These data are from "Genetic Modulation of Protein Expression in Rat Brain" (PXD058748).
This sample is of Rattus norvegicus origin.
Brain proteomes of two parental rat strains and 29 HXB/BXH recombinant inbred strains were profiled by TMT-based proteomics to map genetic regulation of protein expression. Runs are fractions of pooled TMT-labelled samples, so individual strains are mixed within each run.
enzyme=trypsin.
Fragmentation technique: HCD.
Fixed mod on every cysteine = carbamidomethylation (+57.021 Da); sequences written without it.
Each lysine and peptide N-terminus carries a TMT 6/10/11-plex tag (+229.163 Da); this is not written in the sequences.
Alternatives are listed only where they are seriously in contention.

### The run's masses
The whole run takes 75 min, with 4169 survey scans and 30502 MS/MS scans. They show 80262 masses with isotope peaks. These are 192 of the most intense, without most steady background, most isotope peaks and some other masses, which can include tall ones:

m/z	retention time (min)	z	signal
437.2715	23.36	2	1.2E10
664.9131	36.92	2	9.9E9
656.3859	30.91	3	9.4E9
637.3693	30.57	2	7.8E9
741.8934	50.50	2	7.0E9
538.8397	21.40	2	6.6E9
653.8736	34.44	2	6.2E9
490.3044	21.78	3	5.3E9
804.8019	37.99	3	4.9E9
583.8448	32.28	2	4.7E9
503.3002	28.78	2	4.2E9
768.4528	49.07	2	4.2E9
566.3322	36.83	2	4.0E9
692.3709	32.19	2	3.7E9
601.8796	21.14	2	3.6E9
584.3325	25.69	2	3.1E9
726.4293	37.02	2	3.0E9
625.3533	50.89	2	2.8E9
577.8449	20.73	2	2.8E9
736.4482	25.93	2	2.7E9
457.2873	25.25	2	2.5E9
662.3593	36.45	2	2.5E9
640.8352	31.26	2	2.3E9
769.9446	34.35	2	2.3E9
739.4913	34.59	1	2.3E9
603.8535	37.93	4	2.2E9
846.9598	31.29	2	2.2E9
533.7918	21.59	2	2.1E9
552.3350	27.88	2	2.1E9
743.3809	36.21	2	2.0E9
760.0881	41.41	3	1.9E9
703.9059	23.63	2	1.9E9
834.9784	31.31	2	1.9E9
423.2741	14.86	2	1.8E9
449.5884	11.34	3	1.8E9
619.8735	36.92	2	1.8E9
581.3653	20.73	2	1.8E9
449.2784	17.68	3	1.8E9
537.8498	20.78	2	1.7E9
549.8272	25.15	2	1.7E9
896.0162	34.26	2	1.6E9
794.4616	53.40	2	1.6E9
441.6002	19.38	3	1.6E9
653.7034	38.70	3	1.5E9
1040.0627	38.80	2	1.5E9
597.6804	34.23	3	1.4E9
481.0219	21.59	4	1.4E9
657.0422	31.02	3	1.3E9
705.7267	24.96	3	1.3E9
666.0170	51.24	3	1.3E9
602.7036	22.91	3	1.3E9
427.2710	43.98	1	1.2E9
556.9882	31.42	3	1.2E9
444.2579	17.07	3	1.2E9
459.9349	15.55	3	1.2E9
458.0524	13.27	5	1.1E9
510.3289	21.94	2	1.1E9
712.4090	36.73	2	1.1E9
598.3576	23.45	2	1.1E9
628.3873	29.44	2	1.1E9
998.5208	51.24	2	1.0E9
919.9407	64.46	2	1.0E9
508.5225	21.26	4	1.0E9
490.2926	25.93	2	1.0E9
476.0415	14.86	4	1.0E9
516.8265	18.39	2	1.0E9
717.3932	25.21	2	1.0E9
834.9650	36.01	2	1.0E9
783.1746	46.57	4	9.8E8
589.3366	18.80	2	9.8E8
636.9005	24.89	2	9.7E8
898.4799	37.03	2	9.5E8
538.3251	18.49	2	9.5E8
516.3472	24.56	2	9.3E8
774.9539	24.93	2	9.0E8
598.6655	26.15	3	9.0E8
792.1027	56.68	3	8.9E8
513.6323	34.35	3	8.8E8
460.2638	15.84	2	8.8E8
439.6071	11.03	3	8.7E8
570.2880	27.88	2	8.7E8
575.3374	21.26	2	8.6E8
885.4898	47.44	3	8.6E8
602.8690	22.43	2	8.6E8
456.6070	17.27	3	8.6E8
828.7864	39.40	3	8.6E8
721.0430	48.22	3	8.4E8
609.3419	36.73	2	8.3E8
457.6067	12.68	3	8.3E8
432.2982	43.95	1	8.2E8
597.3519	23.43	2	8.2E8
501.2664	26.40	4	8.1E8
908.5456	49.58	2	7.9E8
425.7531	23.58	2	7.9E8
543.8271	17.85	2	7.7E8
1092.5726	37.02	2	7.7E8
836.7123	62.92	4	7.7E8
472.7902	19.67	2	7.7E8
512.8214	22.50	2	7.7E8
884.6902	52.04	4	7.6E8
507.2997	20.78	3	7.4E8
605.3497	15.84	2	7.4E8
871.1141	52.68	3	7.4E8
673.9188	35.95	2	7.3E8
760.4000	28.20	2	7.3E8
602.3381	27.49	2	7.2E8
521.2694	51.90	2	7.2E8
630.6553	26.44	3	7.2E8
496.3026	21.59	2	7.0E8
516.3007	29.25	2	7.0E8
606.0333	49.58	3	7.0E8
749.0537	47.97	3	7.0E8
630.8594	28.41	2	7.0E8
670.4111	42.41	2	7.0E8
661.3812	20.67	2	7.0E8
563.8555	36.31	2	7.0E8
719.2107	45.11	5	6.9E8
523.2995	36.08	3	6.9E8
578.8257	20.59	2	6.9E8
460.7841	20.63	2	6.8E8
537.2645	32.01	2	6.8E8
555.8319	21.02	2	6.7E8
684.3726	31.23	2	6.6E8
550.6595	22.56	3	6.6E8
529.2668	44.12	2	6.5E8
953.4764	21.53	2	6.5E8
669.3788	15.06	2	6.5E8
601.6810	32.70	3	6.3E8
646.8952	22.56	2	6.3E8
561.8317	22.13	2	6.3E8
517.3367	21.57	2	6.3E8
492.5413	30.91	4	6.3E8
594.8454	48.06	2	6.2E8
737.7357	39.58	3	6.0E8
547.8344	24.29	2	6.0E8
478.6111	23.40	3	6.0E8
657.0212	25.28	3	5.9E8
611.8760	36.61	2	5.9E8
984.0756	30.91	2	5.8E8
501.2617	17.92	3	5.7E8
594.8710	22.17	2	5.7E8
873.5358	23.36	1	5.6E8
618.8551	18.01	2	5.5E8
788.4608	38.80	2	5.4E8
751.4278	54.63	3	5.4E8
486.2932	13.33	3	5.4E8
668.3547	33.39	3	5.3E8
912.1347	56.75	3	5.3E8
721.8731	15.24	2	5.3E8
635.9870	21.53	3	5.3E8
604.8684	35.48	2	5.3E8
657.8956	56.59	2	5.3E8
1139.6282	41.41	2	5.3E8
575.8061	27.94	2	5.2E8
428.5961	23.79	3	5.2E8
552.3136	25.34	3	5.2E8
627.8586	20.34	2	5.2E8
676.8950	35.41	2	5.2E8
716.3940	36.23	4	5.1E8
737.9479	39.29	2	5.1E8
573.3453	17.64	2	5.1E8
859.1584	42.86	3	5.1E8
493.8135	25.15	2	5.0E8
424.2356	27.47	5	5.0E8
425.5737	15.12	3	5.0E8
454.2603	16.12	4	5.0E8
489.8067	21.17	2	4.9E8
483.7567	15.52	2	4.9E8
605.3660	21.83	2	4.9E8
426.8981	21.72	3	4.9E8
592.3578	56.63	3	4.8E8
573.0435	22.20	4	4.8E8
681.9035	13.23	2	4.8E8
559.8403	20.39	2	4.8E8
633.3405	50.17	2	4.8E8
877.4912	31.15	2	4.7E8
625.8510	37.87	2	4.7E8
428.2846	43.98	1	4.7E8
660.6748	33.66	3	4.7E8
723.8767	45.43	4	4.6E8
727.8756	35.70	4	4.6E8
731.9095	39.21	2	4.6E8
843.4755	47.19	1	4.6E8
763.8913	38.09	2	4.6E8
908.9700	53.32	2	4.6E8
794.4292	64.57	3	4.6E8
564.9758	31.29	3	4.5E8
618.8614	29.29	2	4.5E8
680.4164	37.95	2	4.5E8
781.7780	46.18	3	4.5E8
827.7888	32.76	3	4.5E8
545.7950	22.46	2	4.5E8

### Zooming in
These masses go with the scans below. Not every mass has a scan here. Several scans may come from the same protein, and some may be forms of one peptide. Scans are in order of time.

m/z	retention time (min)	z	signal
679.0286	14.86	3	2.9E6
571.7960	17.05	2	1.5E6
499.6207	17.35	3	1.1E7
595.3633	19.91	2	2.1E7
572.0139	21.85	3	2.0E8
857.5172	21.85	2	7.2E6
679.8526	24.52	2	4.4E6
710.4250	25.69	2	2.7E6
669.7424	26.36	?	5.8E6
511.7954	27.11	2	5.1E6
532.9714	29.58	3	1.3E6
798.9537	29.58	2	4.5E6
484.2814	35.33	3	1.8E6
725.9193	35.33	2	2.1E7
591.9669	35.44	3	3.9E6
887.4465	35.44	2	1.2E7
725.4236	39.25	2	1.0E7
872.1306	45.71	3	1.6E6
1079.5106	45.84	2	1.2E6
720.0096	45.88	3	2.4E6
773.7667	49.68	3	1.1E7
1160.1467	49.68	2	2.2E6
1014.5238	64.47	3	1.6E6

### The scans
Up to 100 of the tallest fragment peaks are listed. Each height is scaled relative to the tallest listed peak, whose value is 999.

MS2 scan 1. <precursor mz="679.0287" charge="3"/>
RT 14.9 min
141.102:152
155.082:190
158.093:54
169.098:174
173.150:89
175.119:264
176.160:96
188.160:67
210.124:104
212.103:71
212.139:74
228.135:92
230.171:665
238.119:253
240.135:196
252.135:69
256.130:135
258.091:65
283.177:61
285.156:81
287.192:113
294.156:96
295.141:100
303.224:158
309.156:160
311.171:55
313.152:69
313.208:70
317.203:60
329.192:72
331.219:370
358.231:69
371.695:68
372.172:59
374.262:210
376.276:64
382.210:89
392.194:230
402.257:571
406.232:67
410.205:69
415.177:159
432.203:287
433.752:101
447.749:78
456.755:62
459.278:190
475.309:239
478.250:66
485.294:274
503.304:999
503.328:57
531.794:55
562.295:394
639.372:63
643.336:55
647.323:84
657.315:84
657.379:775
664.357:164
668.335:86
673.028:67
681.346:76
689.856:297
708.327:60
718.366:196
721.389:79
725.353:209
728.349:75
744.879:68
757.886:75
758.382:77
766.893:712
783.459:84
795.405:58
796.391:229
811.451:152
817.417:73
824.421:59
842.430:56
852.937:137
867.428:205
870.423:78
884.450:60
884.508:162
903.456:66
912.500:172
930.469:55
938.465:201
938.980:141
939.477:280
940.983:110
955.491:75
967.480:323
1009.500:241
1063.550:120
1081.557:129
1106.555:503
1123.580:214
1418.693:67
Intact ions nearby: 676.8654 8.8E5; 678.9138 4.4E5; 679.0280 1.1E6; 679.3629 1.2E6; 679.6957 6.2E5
Annotated peaks: [(175.119, "y1 +R"), (432.203, "y3 +PC"), (371.695, "y6²⁺ +GPR"), (884.450, "y8 +AA"), (955.491, "y9 +A"), (478.250, "y9²⁺"), (1123.580, "y11 +PA"), (562.295, "y11²⁺"), (689.856, "y14²⁺ +PGT"), (718.366, "y15²⁺ +G"), (766.893, "y16²⁺ +P"), (817.417, "y17²⁺ +T"), (852.937, "y18²⁺ +A"), (331.219, "b1 +T"), (402.257, "b2 +A"), (503.304, "b3 +T"), (657.379, "b5 +PG"), (811.451, "b7 +PG"), (912.500, "b8 +T"), (158.093, "y1-NH3"), (415.177, "y3-NH3"), (668.335, "y5-NH3"), (725.353, "y6-NH3"), (796.391, "y7-NH3"), (867.428, "y8-NH3"), (938.465, "y9-NH3"), (1009.500, "y10-NH3"), (1106.555, "y11-NH3"), (681.346, "y14-NH3²⁺"), (1418.693, "y15-NH3"), (757.886, "y16-H2O²⁺"), (758.382, "y16-NH3²⁺"), (485.294, "b3-H2O"), (639.372, "b5-H2O"), (303.224, "a1"), (374.262, "a2"), (475.309, "a3"), (783.459, "a7"), (884.508, "a8"), (673.028, "parent-H2O³⁺"), (141.102, "int PA-CO"), (155.082, "int PG"), (169.098, "int PA"), (212.103, "int GPG"), (238.119, "int TPG-H2O"), (240.135, "int PAA"), (252.135, "int PGP"), (256.130, "int TPG"), (258.091, "int PC"), (285.156, "int AAAA"), (309.156, "int PGPG"), (311.171, "int PAAA"), (313.152, "int GPGT"), (382.210, "int PAAAA"), (410.205, "int PGPGT"), (230.171, "cleaved tag")]
Putative IDs: {"TATPGPGTPAAAAGPRPCR": 0.99}
From: Lysophosphatidylglycerol acyltransferase 1 (Lpgat1, F1LTX8)

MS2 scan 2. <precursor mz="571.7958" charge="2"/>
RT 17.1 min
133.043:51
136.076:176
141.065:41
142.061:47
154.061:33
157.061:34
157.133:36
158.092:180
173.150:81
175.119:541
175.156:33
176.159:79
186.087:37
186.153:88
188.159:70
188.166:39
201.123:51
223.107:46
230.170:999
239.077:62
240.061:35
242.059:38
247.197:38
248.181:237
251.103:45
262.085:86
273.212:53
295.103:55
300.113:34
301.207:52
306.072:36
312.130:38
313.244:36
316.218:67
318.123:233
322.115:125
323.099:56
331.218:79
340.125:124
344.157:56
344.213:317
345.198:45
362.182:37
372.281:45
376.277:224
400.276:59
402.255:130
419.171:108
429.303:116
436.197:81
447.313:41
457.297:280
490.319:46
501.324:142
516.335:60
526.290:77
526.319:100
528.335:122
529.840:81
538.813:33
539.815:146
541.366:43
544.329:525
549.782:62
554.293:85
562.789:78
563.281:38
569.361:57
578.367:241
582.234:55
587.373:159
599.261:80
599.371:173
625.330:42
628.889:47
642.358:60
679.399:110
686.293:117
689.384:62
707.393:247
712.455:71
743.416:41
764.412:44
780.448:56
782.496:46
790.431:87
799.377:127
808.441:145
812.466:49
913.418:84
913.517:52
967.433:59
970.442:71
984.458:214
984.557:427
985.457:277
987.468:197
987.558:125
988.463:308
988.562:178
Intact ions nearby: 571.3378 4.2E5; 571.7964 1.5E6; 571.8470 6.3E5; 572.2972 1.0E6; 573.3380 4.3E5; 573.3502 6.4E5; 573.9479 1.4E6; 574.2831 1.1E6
Annotated peaks: [(175.119, "y1 +R"), (436.197, "y3 +TC"), (599.261, "y4 +Y"), (686.293, "y5 +S"), (799.377, "y6 +L"), (344.213, "b1 +N"), (457.297, "b2 +L"), (544.329, "b3 +S"), (707.393, "b4 +Y"), (808.441, "b5 +T"), (158.092, "y1-NH3"), (318.123, "y2-NH3"), (419.171, "y3-NH3"), (582.234, "y4-NH3"), (526.319, "b3-H2O"), (689.384, "b4-H2O"), (790.431, "b5-H2O"), (316.218, "a1"), (429.303, "a2"), (516.335, "a3"), (679.399, "a4"), (780.448, "a5"), (562.789, "parent-H2O²⁺"), (563.281, "parent-NH3²⁺"), (133.043, "immonium C(cam)"), (136.076, "immonium Y"), (230.170, "cleaved tag")]
Putative IDs: {"NLSYTCR": 0.99}
From: COUP transcription factor 2 (Nr2f2, O09018) (or a close relative)

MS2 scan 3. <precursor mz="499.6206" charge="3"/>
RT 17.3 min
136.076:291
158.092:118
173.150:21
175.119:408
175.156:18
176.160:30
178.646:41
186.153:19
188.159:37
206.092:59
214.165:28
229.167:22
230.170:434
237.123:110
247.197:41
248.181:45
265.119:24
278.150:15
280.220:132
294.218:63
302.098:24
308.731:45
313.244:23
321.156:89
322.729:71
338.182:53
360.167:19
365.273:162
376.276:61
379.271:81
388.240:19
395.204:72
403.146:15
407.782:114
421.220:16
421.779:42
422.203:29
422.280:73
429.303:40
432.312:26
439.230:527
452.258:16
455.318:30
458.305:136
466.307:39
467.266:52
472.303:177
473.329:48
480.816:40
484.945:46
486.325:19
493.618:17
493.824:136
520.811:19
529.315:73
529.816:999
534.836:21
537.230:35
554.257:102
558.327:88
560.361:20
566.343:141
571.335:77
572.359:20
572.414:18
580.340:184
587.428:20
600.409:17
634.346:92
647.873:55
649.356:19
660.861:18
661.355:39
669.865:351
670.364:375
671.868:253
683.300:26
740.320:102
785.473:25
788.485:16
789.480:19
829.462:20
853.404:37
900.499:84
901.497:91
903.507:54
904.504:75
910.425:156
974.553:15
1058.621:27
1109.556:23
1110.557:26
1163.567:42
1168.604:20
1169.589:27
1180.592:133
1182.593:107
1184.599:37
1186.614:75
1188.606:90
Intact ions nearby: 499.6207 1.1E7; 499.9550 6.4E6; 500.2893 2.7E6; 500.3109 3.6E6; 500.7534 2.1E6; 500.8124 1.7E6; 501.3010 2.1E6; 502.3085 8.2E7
Annotated peaks: [(175.119, "y1 +R"), (338.182, "y2 +Y"), (439.230, "y3 +T"), (554.257, "y4 +D"), (683.300, "y5 +E"), (740.320, "y6 +G"), (853.404, "y7 +L"), (910.425, "y8 +G"), (587.428, "b1 +K"), (294.218, "b1²⁺"), (322.729, "b2²⁺ +G"), (379.271, "b3²⁺ +L"), (407.782, "b4²⁺ +G"), (472.303, "b5²⁺ +E"), (1058.621, "b6 +D"), (529.816, "b6²⁺"), (580.340, "b7²⁺ +T"), (158.092, "y1-NH3"), (321.156, "y2-NH3"), (421.220, "y3-H2O"), (422.203, "y3-NH3"), (537.230, "y4-NH3"), (520.811, "b6-H2O²⁺"), (571.335, "b7-H2O²⁺"), (493.618, "parent-H2O³⁺"), (237.123, "int TY-CO"), (265.119, "int TY"), (302.098, "int GED"), (403.146, "int GEDT"), (136.076, "immonium Y"), (230.170, "cleaved tag")]
Putative IDs: {"KGLGEDTYR": 0.99}
From: Mitochondrial glutamate carrier 2 (Slc25a18, Q505J6)

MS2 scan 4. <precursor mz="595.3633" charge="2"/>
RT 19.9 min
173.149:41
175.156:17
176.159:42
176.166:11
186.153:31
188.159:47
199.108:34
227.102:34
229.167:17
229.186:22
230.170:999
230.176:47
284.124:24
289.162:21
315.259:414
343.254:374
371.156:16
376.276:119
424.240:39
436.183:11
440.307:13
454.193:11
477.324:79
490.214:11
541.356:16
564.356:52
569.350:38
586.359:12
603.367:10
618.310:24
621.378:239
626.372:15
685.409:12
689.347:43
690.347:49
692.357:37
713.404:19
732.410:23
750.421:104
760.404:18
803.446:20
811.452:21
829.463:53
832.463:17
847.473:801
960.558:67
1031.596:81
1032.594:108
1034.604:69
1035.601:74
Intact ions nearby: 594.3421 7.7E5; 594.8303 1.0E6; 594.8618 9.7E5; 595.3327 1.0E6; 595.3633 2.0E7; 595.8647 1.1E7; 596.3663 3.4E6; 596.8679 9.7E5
Annotated peaks: [(376.276, "y1 +K"), (477.324, "y2 +T"), (564.356, "y3 +S"), (621.378, "y4 +G"), (750.421, "y5 +E"), (847.473, "y6 +P"), (424.240, "y6²⁺"), (343.254, "b1 +L"), (440.307, "b2 +P"), (569.350, "b3 +E"), (626.372, "b4 +G"), (713.404, "b5 +S"), (603.367, "y4-H2O"), (732.410, "y5-H2O"), (829.463, "y6-H2O"), (315.259, "a1"), (541.356, "a3"), (685.409, "a5"), (586.359, "parent-H2O²⁺"), (199.108, "int PE-CO"), (227.102, "int PE"), (284.124, "int PEG"), (371.156, "int PEGS"), (230.170, "cleaved tag")]
Putative IDs: {"LPEGSTK": 0.98}
From: NudC domain-containing protein 1 (Nudcd1, A0A9K3Y8F7)

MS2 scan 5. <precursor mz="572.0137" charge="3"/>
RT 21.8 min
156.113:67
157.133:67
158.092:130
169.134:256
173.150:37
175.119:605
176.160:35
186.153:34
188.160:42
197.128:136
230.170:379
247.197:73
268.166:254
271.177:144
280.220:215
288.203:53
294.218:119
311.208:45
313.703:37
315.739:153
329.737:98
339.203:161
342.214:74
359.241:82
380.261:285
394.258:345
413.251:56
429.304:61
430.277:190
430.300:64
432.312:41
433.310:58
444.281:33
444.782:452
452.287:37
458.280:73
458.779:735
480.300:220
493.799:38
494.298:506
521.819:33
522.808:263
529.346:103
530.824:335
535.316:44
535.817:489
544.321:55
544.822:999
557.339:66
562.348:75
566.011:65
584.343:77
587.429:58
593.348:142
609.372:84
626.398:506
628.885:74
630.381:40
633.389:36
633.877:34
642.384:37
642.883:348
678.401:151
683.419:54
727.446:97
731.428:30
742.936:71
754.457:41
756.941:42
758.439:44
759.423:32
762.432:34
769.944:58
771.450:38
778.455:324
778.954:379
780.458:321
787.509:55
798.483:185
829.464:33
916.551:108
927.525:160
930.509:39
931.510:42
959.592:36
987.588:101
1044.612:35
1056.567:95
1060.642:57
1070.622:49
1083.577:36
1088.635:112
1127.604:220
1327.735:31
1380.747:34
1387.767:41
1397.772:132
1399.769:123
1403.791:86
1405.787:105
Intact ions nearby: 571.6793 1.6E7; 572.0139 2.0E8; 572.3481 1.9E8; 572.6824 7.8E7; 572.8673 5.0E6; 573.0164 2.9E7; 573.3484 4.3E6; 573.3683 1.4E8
Annotated peaks: [(175.119, "y1 +R"), (288.203, "y2 +L"), (359.241, "y3 +A"), (430.277, "y4 +A"), (529.346, "y5 +V"), (626.398, "y6 +P"), (313.703, "y6²⁺"), (727.446, "y7 +T"), (798.483, "y8 +A"), (927.525, "y9 +E"), (1056.567, "y10 +E"), (1127.604, "y11 +A"), (587.429, "b1 +K"), (294.218, "b1²⁺"), (329.737, "b2²⁺ +A"), (787.509, "b3 +E"), (394.258, "b3²⁺"), (916.551, "b4 +E"), (458.779, "b4²⁺"), (987.588, "b5 +A"), (494.298, "b5²⁺"), (1088.635, "b6 +T"), (544.822, "b6²⁺"), (593.348, "b7²⁺ +P"), (642.883, "b8²⁺ +V"), (678.401, "b9²⁺ +A"), (158.092, "y1-NH3"), (271.177, "y2-NH3"), (342.214, "y3-NH3"), (413.251, "y4-NH3"), (609.372, "y6-NH3"), (1070.622, "b6-H2O"), (535.817, "b6-H2O²⁺"), (584.343, "b7-H2O²⁺"), (633.877, "b8-H2O²⁺"), (959.592, "a5"), (1060.642, "a6"), (566.011, "parent-H2O³⁺"), (169.134, "int PV-CO"), (197.128, "int PV"), (268.166, "int PVA"), (339.203, "int PVAA"), (452.287, "int PVAAL"), (230.170, "cleaved tag")]
Putative IDs: {"KAEEATPVAALR": 0.99}
From: a variant or close relative of Type II brain 4.1 minor isoform (Q9JMB2)

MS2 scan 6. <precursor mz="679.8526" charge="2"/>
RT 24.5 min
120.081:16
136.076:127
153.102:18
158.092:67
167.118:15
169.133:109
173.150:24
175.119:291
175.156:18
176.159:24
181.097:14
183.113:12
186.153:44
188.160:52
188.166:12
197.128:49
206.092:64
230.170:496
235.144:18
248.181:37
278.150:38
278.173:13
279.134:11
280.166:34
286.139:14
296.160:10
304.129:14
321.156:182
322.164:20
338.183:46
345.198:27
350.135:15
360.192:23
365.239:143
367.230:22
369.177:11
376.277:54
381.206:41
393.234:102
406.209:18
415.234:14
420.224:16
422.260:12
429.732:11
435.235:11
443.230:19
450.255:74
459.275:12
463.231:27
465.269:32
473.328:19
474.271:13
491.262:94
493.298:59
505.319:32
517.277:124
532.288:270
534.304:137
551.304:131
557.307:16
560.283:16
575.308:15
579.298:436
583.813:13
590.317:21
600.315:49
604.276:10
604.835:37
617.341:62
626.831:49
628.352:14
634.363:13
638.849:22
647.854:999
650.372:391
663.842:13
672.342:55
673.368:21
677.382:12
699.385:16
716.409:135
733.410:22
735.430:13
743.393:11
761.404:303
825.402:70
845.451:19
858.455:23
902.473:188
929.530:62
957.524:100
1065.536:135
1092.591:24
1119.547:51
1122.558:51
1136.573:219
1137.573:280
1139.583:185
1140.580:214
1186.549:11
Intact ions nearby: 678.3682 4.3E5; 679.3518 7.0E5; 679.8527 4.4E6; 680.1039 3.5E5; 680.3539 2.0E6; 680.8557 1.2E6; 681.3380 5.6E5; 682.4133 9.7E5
Annotated peaks: [(175.119, "y1 +R"), (338.183, "y2 +Y"), (534.304, "y4 +PV"), (393.234, "b1 +Y"), (450.255, "b2 +G"), (579.298, "b3 +E"), (825.402, "b5 +VM[Oxidation]"), (158.092, "y1-NH3"), (321.156, "y2-NH3"), (420.224, "y3-NH3"), (517.277, "y4-NH3"), (617.341, "y5-CH4SO"), (716.409, "y6-CH4SO"), (845.451, "y7-CH4SO"), (902.473, "y8-CH4SO"), (761.404, "b5-CH4SO"), (858.455, "b6-CH4SO"), (957.524, "b7-CH4SO"), (365.239, "a1"), (422.260, "a2"), (551.304, "a3"), (647.854, "parent-CH4SO²⁺"), (286.139, "int GEV"), (360.192, "int PVY"), (443.230, "int VM[Oxidation]PV"), (136.076, "immonium Y"), (230.170, "cleaved tag")]
Putative IDs: {"YGEVM[Oxidation]PVYR": 0.99}
From: GOLD domain-containing protein (Tmed8, A0ABK0M1P8)

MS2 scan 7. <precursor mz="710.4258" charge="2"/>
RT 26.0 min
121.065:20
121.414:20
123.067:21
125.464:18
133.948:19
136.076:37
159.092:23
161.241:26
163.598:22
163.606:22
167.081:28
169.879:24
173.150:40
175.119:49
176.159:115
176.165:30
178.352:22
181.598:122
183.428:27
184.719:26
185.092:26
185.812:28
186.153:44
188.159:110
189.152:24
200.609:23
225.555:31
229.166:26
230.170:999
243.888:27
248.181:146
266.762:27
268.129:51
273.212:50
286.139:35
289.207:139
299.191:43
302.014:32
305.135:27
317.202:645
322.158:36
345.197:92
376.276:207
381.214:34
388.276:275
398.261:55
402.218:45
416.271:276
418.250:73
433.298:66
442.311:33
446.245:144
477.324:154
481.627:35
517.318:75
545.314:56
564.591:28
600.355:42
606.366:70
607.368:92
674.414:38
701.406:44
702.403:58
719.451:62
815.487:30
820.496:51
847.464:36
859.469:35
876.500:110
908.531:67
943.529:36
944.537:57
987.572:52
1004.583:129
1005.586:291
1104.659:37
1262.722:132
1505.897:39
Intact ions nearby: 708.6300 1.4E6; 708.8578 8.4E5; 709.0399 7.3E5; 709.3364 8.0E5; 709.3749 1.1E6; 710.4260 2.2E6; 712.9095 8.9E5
Annotated peaks: [(376.276, "y1 +K"), (477.324, "y2 +T"), (606.366, "y3 +E"), (719.451, "y4 +L"), (820.496, "y5 +T"), (1004.583, "y7 +PS"), (317.202, "b1 +S"), (416.271, "b2 +V"), (600.355, "b4 +PS"), (701.406, "b5 +T"), (943.529, "b7 +LE"), (398.261, "b2-H2O"), (289.207, "a1"), (388.276, "a2"), (268.129, "int PST-H2O"), (286.139, "int PST"), (230.170, "cleaved tag")]
Putative IDs: {"SVPSTLETK": 0.99}
From: Type II brain 4.1 minor isoform (Q9JMB2)

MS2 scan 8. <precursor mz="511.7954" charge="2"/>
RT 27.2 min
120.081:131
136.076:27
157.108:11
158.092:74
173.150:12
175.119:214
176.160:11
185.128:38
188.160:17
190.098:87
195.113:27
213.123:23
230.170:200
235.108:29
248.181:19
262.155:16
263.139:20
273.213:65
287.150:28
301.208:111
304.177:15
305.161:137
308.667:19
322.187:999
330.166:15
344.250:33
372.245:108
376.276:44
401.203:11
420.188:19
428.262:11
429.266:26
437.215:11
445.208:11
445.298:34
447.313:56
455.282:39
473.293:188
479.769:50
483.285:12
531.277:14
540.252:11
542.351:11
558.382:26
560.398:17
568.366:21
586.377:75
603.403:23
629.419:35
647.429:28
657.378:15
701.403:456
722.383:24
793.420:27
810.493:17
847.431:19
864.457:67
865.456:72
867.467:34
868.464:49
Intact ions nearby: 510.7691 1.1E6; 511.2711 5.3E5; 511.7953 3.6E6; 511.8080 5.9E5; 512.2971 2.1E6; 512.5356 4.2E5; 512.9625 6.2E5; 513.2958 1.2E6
Annotated peaks: [(175.119, "y1 +R"), (322.187, "y2 +F"), (437.215, "y3 +D"), (722.383, "y6 +ATL"), (301.208, "b1 +A"), (372.245, "b2 +A"), (473.293, "b3 +T"), (586.377, "b4 +L"), (701.403, "b5 +D"), (157.108, "y1-H2O"), (158.092, "y1-NH3"), (304.177, "y2-H2O"), (305.161, "y2-NH3"), (420.188, "y3-NH3"), (455.282, "b3-H2O"), (568.366, "b4-H2O"), (273.213, "a1"), (344.250, "a2"), (445.298, "a3"), (558.382, "a4"), (330.166, "int TLD"), (401.203, "int ATLD"), (120.081, "immonium F"), (230.170, "cleaved tag")]
Putative IDs: {"AATLDFR": 0.99}
From: Fucose kinase (Fcsk, A0ABK0LNN2)

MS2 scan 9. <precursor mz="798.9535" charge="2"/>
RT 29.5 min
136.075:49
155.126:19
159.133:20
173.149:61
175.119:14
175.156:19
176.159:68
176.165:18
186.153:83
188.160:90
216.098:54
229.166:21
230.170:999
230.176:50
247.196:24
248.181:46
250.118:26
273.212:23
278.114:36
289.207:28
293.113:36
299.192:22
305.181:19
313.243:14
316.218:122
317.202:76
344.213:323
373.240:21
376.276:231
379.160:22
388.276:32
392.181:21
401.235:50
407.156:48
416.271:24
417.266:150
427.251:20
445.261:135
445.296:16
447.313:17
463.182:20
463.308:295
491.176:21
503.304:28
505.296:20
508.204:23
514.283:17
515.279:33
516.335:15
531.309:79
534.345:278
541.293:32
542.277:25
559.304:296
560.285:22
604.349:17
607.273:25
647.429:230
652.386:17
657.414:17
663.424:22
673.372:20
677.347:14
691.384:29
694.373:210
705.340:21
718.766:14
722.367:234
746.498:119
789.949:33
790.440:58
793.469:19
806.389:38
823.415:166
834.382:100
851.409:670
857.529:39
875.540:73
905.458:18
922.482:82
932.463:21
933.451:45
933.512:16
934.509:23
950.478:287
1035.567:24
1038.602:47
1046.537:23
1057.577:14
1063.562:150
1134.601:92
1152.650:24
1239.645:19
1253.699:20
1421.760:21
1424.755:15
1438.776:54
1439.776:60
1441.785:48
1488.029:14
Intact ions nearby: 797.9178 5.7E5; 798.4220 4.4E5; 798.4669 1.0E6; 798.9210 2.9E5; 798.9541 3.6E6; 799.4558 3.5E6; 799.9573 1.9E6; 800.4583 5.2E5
Annotated peaks: [(376.276, "y1 +K"), (463.308, "y2 +S"), (534.345, "y3 +A"), (647.429, "y4 +L"), (746.498, "y5 +V"), (875.540, "y6 +E"), (1038.602, "y7 +Y"), (1152.650, "y8 +N"), (1253.699, "y9 +T"), (344.213, "b1 +N"), (445.261, "b2 +T"), (559.304, "b3 +N"), (722.367, "b4 +Y"), (851.409, "b5 +E"), (950.478, "b6 +V"), (1063.562, "b7 +L"), (1134.601, "b8 +A"), (445.296, "y2-H2O"), (516.335, "y3-H2O"), (857.529, "y6-H2O"), (427.251, "b2-H2O"), (541.293, "b3-H2O"), (542.277, "b3-NH3"), (705.340, "b4-NH3"), (834.382, "b5-NH3"), (932.463, "b6-H2O"), (933.451, "b6-NH3"), (1046.537, "b7-NH3"), (316.218, "a1"), (417.266, "a2"), (531.309, "a3"), (694.373, "a4"), (823.415, "a5"), (922.482, "a6"), (1035.567, "a7"), (789.949, "parent-H2O²⁺"), (790.440, "parent-NH3²⁺"), (216.098, "int TN"), (250.118, "int NY-CO"), (278.114, "int NY"), (293.113, "int YE"), (379.160, "int TNY"), (392.181, "int YEV"), (407.156, "int NYE"), (508.204, "int TNYE"), (136.075, "immonium Y"), (230.170, "cleaved tag")]
Putative IDs: {"NTNYEVLASK": 0.99}
From: Diacylglycerol kinase (Dgke, A0A096UWG9)
Likely interfering peptide: SVSTSLESTVK, charge 2, m/z 798.47; its peaks: b2 416.271, b3 503.304, b4 604.349, y4 663.424, b5 691.384, b7 933.512

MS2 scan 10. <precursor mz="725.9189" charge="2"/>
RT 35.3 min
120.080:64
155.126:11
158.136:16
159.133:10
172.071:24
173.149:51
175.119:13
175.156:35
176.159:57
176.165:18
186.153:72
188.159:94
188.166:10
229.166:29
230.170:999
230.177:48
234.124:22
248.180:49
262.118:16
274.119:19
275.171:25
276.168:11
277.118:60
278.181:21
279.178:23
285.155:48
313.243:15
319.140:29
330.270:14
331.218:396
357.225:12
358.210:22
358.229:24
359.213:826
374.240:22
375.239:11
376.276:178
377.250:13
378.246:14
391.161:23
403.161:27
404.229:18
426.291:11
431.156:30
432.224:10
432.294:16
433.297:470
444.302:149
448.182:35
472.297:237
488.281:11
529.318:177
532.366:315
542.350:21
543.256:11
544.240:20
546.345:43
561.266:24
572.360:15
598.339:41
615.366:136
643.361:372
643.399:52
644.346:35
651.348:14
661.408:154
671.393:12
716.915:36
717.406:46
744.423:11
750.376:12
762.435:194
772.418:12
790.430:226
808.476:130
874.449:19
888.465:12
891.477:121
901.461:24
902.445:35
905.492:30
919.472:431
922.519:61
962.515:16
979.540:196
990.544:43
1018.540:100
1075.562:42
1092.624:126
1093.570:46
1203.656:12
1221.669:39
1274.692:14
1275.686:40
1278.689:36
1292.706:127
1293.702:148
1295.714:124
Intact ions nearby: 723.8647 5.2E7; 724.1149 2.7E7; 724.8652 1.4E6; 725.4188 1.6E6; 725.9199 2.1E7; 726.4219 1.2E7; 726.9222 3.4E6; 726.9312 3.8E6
Annotated peaks: [(376.276, "y1 +K"), (433.297, "y2 +G"), (532.366, "y3 +V"), (661.408, "y4 +E"), (808.476, "y5 +F"), (922.519, "y6 +N"), (979.540, "y7 +G"), (1092.624, "y8 +I"), (359.213, "b1 +E"), (472.297, "b2 +I"), (529.318, "b3 +G"), (643.361, "b4 +N"), (790.430, "b5 +F"), (919.472, "b6 +E"), (1018.540, "b7 +V"), (1075.562, "b8 +G"), (643.399, "y4-H2O"), (905.492, "y6-NH3"), (962.515, "y7-NH3"), (772.418, "b5-H2O"), (901.461, "b6-H2O"), (902.445, "b6-NH3"), (331.218, "a1"), (444.302, "a2"), (615.366, "a4"), (762.435, "a5"), (891.477, "a6"), (990.544, "a7"), (716.915, "parent-H2O²⁺"), (717.406, "parent-NH3²⁺"), (172.071, "int GN"), (234.124, "int NF-CO"), (262.118, "int NF"), (277.118, "int FE"), (285.155, "int IGN"), (319.140, "int GNF"), (391.161, "int NFE"), (432.224, "int IGNF"), (448.182, "int GNFE"), (120.080, "immonium F"), (230.170, "cleaved tag")]
Putative IDs: {"EIGNFEVGK": 0.99}
From: Guanine deaminase (Gda, Q9WTT6)

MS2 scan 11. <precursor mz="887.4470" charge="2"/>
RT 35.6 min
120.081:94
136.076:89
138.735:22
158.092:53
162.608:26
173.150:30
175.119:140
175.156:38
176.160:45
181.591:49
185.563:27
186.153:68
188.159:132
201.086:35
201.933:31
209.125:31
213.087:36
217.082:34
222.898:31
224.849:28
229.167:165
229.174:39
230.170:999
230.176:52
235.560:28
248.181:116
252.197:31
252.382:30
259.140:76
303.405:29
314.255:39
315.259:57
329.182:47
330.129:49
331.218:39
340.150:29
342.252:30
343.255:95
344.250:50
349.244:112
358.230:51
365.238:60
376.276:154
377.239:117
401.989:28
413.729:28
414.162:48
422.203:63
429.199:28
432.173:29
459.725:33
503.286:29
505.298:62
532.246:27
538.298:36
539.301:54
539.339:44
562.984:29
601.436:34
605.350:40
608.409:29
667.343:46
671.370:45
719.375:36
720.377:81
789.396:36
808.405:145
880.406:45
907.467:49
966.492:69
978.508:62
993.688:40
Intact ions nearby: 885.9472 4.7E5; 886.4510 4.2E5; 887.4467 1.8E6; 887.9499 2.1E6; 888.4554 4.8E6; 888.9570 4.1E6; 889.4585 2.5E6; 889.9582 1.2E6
Annotated peaks: [(175.119, "y1 +R"), (538.298, "y4 +VYT"), (667.343, "y5 +E"), (966.492, "y8 +VAE"), (377.239, "b1 +F"), (505.298, "b2 +Q"), (808.405, "b5 +STD"), (907.467, "b6 +V"), (978.508, "b7 +A"), (158.092, "y1-NH3"), (259.140, "y2-NH3"), (422.203, "y3-NH3"), (349.244, "a1"), (330.129, "int AEE"), (429.199, "int VAEE"), (432.173, "int QSTD"), (120.081, "immonium F"), (136.076, "immonium Y"), (230.170, "cleaved tag")]
Putative IDs: {"FQSTDVAEEVYTR": 0.99}
From: Guanine deaminase (Gda, Q9WTT6)

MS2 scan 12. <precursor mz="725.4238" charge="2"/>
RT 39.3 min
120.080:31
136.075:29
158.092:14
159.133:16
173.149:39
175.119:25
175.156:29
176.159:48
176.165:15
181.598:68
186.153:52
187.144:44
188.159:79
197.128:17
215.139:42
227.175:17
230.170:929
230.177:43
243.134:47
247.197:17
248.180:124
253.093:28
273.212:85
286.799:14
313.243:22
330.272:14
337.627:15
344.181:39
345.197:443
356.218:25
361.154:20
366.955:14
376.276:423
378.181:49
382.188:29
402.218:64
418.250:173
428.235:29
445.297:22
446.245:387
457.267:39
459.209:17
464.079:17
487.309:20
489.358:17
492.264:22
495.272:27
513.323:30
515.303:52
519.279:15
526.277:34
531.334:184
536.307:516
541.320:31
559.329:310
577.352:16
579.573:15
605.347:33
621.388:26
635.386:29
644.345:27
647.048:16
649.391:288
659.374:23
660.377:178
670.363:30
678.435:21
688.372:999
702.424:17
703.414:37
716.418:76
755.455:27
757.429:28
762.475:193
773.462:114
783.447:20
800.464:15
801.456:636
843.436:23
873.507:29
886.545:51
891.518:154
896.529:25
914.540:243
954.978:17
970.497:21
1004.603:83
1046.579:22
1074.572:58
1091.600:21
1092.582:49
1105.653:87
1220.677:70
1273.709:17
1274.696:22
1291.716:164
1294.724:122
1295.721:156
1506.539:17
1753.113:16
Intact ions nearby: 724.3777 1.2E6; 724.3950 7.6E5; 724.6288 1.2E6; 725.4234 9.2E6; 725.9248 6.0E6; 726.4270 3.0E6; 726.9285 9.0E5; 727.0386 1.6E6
Annotated peaks: [(376.276, "y1 +K"), (536.307, "y2 +C"), (649.391, "y3 +I"), (762.475, "y4 +L"), (891.518, "y5 +E"), (1004.603, "y6 +L"), (1105.653, "y7 +T"), (345.197, "b1 +D"), (446.245, "b2 +T"), (559.329, "b3 +L"), (688.372, "b4 +E"), (801.456, "b5 +L"), (914.540, "b6 +I"), (1074.572, "b7 +C"), (519.279, "y2-NH3"), (873.507, "y5-H2O"), (428.235, "b2-H2O"), (541.320, "b3-H2O"), (670.363, "b4-H2O"), (783.447, "b5-H2O"), (896.529, "b6-H2O"), (418.250, "a2"), (531.334, "a3"), (660.377, "a4"), (773.462, "a5"), (886.545, "a6"), (1046.579, "a7"), (716.418, "parent-H2O²⁺"), (187.144, "int TL-CO"), (197.128, "int TL-H2O"), (215.139, "int TL"), (227.175, "int LI"), (243.134, "int LE"), (344.181, "int TLE"), (356.218, "int LEL"), (457.267, "int TLEL"), (230.170, "cleaved tag")]
Putative IDs: {"DTLELICK": 0.99}
From: TIAM Rac1 associated GEF 1 (Tiam1, A0ABK0LCY7)

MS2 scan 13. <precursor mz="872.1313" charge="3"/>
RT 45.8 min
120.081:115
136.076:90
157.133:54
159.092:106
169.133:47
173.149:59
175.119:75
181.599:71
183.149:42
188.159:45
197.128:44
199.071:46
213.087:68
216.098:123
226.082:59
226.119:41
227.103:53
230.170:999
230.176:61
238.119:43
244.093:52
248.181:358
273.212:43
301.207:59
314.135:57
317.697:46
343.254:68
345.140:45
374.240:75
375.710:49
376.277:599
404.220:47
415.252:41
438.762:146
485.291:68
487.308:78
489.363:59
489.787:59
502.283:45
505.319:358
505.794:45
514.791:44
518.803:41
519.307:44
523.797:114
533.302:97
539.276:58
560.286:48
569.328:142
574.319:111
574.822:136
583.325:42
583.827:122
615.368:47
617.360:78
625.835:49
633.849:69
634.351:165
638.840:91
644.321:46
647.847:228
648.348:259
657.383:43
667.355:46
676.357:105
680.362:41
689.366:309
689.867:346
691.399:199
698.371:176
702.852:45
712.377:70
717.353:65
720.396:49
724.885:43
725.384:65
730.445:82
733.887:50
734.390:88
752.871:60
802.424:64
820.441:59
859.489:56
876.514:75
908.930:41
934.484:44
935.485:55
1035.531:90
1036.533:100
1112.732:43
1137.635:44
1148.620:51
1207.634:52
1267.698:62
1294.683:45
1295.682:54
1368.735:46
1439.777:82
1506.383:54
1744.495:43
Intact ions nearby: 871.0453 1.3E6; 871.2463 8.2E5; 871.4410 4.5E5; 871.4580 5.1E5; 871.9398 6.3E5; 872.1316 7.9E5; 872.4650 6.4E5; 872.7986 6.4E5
Annotated peaks: [(376.277, "y1 +K"), (505.319, "y2 +E"), (691.399, "y3 +W"), (820.441, "y4 +E"), (934.484, "y5 +N"), (1035.531, "y6 +T"), (1148.620, "y7 +L"), (317.697, "b3²⁺ +RTF"), (374.240, "b4²⁺ +L"), (876.514, "b5 +E"), (438.762, "b5²⁺"), (583.325, "b8²⁺ +TST"), (1294.683, "b9 +E"), (647.847, "b9²⁺"), (698.371, "b10²⁺ +T"), (733.887, "b11²⁺ +A"), (487.308, "y2-H2O"), (802.424, "y4-H2O"), (617.360, "b3-NH3"), (730.445, "b4-NH3"), (859.489, "b5-NH3"), (523.797, "b7-H2O²⁺"), (574.319, "b8-H2O²⁺"), (638.840, "b9-H2O²⁺"), (689.366, "b10-H2O²⁺"), (724.885, "b11-H2O²⁺"), (216.098, "int TN"), (226.082, "int NE-H2O"), (244.093, "int NE"), (345.140, "int TNE"), (120.081, "immonium F"), (159.092, "immonium W"), (230.170, "cleaved tag"), (574.822, "b8-H2O²⁺+i"), (648.348, "b9²⁺+i"), (689.867, "b10-H2O²⁺+i"), (725.384, "b11-H2O²⁺+i"), (734.390, "b11²⁺+i"), (1036.533, "y6+i"), (1295.682, "b9+i")]
Putative IDs: {"RTFLETSTETALTNEWEK": 0.99}
From: Type II brain 4.1 minor isoform (Q9JMB2)

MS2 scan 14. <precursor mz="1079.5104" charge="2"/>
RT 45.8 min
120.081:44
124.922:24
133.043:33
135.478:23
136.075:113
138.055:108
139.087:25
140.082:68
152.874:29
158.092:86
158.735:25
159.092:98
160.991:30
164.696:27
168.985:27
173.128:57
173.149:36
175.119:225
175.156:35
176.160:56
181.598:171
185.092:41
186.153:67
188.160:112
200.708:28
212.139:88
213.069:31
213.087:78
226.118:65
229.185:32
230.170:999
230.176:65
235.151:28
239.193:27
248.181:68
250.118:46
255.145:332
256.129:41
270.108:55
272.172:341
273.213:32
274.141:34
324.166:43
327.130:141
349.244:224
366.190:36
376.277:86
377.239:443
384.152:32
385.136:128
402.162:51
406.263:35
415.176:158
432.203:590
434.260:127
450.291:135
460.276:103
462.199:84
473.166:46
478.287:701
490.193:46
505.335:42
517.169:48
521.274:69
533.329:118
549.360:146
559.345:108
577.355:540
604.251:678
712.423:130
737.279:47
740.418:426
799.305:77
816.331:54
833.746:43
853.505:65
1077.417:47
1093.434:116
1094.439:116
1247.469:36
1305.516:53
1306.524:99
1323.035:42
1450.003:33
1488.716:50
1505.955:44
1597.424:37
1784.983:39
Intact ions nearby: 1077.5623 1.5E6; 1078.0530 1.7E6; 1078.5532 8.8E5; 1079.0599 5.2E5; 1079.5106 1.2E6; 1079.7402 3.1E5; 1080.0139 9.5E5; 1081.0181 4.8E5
Annotated peaks: [(175.119, "y1 +R"), (272.172, "y2 +P"), (432.203, "y3 +C"), (604.251, "y5 +GD"), (816.331, "y7 +PD"), (1093.434, "y9 +NY"), (1305.516, "y11 +PD"), (377.239, "b1 +F"), (478.287, "b2 +T"), (577.355, "b3 +V"), (740.418, "b4 +Y"), (853.505, "b5 +I"), (158.092, "y1-NH3"), (255.145, "y2-NH3"), (415.176, "y3-NH3"), (799.305, "y7-NH3"), (460.276, "b2-H2O"), (559.345, "b3-H2O"), (349.244, "a1"), (450.291, "a2"), (549.360, "a3"), (712.423, "a4"), (185.092, "int PD-CO"), (213.087, "int PD"), (270.108, "int PDG"), (327.130, "int PDN"), (385.136, "int PDGD"), (490.193, "int PDNY"), (120.081, "immonium F"), (133.043, "immonium C(cam)"), (136.075, "immonium Y"), (230.170, "cleaved tag"), (1094.439, "y9+i")]
Putative IDs: {"FTVYIPDNYPDGDCPR": 0.99}
From: AKT-interacting protein (Aktip, Q5FVH4)

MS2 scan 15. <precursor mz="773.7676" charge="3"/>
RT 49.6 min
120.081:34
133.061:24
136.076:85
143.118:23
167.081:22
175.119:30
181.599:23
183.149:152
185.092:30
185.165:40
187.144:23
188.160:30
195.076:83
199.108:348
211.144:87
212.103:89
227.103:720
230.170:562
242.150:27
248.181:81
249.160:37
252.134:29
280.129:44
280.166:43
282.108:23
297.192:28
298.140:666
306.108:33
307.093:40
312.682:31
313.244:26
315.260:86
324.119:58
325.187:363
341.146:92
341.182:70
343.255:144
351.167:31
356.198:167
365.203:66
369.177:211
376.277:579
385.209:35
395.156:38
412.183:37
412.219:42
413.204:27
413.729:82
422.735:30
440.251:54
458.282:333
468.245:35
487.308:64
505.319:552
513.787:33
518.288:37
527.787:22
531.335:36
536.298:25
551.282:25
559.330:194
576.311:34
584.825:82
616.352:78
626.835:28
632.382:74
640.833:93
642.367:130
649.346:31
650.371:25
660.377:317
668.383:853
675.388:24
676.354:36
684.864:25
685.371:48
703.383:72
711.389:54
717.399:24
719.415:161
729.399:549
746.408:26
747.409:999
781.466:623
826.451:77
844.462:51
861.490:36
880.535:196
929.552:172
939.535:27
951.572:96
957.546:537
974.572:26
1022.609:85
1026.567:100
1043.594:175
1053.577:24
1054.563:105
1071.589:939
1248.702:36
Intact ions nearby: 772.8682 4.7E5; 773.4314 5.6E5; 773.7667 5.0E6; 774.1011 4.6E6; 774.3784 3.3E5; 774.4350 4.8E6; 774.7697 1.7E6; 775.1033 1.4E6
Annotated peaks: [(376.277, "y1 +K"), (505.319, "y2 +E"), (668.383, "y3 +Y"), (781.466, "y4 +L"), (880.535, "y5 +V"), (951.572, "y6 +A"), (1022.609, "y7 +A"), (1248.702, "y9 +PE"), (343.255, "b1 +I"), (458.282, "b2 +D"), (559.330, "b3 +T"), (660.377, "b4 +T"), (747.409, "b5 +S"), (844.462, "b6 +P"), (957.546, "b7 +L"), (1071.589, "b8 +N"), (487.308, "y2-H2O"), (650.371, "y3-H2O"), (642.367, "b4-H2O"), (729.399, "b5-H2O"), (826.451, "b6-H2O"), (939.535, "b7-H2O"), (1053.577, "b8-H2O"), (1054.563, "b8-NH3"), (315.260, "a1"), (531.335, "a3"), (632.382, "a4"), (719.415, "a5"), (929.552, "a7"), (1043.594, "a8"), (167.081, "int SP-H2O"), (183.149, "int PL-CO"), (185.092, "int SP"), (199.108, "int PE-CO"), (211.144, "int PL"), (212.103, "int NP"), (227.103, "int PE"), (242.150, "int AAV"), (280.129, "int PEA-H2O"), (298.140, "int PEA"), (325.187, "int PLN"), (341.146, "int NPE"), (369.177, "int PEAA"), (412.183, "int NPEA"), (412.219, "int SPLN"), (468.245, "int PEAAV"), (551.282, "int PLNPE"), (136.076, "immonium Y"), (230.170, "cleaved tag")]
Putative IDs: {"IDTTSPLNPEAAVLYEK": 0.99}
From: AKT-interacting protein (Aktip, Q5FVH4)

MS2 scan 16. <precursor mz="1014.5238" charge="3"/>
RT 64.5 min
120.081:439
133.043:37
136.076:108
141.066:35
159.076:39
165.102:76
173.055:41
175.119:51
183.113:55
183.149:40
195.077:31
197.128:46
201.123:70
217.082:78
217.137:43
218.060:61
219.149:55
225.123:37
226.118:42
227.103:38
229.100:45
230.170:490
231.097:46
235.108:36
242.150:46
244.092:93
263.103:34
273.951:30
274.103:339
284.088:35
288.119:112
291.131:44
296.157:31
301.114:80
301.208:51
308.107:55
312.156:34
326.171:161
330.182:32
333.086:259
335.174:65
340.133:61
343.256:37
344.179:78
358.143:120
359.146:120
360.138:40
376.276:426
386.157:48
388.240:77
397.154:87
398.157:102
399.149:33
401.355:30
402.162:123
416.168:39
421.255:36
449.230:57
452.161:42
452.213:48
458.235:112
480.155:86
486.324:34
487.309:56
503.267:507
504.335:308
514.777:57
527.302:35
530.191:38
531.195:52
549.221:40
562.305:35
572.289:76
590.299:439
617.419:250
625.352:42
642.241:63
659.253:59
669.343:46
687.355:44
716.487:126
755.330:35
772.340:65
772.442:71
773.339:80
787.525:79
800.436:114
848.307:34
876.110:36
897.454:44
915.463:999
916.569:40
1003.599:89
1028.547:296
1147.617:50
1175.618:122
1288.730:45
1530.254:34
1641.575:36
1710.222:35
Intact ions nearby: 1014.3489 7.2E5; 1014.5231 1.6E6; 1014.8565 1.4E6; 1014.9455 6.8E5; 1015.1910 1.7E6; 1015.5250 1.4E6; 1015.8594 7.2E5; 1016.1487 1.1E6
Annotated peaks: [(376.276, "y1 +K"), (504.335, "y2 +Q"), (617.419, "y3 +I"), (716.487, "y4 +V"), (787.525, "y5 +A"), (916.569, "y6 +E"), (1003.599, "y7 +S"), (1288.730, "y10 +GDI"), (301.208, "b1 +A"), (388.240, "b2 +S"), (503.267, "b3 +D"), (590.299, "b4 +S"), (687.355, "b5 +P"), (800.436, "b6 +I"), (915.463, "b7 +D"), (1028.547, "b8 +L"), (1175.618, "b9 +F"), (486.324, "y2-H2O"), (487.309, "y2-NH3"), (572.289, "b4-H2O"), (669.343, "b5-H2O"), (897.454, "b7-H2O"), (562.305, "a4"), (772.442, "a6"), (1147.617, "a9"), (173.055, "int GD"), (183.113, "int IS-H2O"), (201.123, "int IS"), (217.082, "int SE"), (218.060, "int CG"), (235.108, "int DF-CO"), (242.150, "int IQ"), (263.103, "int DF"), (288.119, "int SEA"), (308.107, "int FC"), (326.171, "int PID"), (333.086, "int CGD"), (480.155, "int FCGD"), (120.081, "immonium F"), (133.043, "immonium C(cam)"), (230.170, "cleaved tag")]
Putative IDs: {"ASDSPIDLFCGDFVGDISEAVIQK": 0.99}
From: Guanine deaminase (Gda, Q9WTT6)

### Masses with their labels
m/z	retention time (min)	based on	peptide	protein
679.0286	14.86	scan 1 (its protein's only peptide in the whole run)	TATPGPGTPAAAAGPRPCR	Lpgat1 (rests on one peptide)
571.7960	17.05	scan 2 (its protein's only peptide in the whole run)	NLSYTCR	Nr2f2 (or a close relative) (rests on one peptide)
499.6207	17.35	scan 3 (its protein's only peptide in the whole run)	KGLGEDTYR	Slc25a18 (rests on one peptide)
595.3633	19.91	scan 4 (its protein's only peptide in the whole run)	LPEGSTK	Nudcd1 (rests on one peptide)
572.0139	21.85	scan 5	KAEEATPVAALR	a variant or close relative of Type II brain 4.1 minor isoform (Q9JMB2)
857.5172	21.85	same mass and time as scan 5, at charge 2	KAEEATPVAALR	a variant or close relative of Type II brain 4.1 minor isoform (Q9JMB2)
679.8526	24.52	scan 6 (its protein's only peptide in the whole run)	YGEVM[Oxidation]PVYR	Tmed8 (rests on one peptide)
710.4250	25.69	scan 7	SVPSTLETK	Type II brain 4.1 minor isoform (Q9JMB2)
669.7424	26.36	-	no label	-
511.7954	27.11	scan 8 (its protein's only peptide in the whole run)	AATLDFR	Fcsk (rests on one peptide)
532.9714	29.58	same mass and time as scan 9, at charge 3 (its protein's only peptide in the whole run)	NTNYEVLASK	Dgke (rests on one peptide)
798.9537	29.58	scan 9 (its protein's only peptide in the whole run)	NTNYEVLASK	Dgke (rests on one peptide)
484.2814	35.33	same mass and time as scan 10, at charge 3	EIGNFEVGK	Gda
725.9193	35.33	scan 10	EIGNFEVGK	Gda
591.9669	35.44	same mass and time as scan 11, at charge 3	FQSTDVAEEVYTR	Gda
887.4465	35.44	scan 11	FQSTDVAEEVYTR	Gda
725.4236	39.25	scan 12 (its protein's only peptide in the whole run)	DTLELICK	Tiam1 (rests on one peptide)
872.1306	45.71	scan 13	RTFLETSTETALTNEWEK	Type II brain 4.1 minor isoform (Q9JMB2)
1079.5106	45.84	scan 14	FTVYIPDNYPDGDCPR	Aktip
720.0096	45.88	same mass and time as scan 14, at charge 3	FTVYIPDNYPDGDCPR	Aktip
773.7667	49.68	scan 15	IDTTSPLNPEAAVLYEK	Aktip
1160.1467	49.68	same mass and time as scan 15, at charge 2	IDTTSPLNPEAAVLYEK	Aktip
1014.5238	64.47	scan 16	ASDSPIDLFCGDFVGDISEAVIQK	Gda

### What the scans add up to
- Scans 5, 7 and 13: 3 peptides of Type II brain 4.1 minor isoform (Q9JMB2) or of its close relatives.
- Scans 10, 11 and 16: 3 peptides of Guanine deaminase (Gda, Q9WTT6). These scans cover residues 114-126, 385-393 and 404-427 of its 454 residues.
- Scans 14 and 15: 2 peptides of AKT-interacting protein (Aktip, Q5FVH4). These scans cover residues 124-139 and 188-204 of its 292 residues.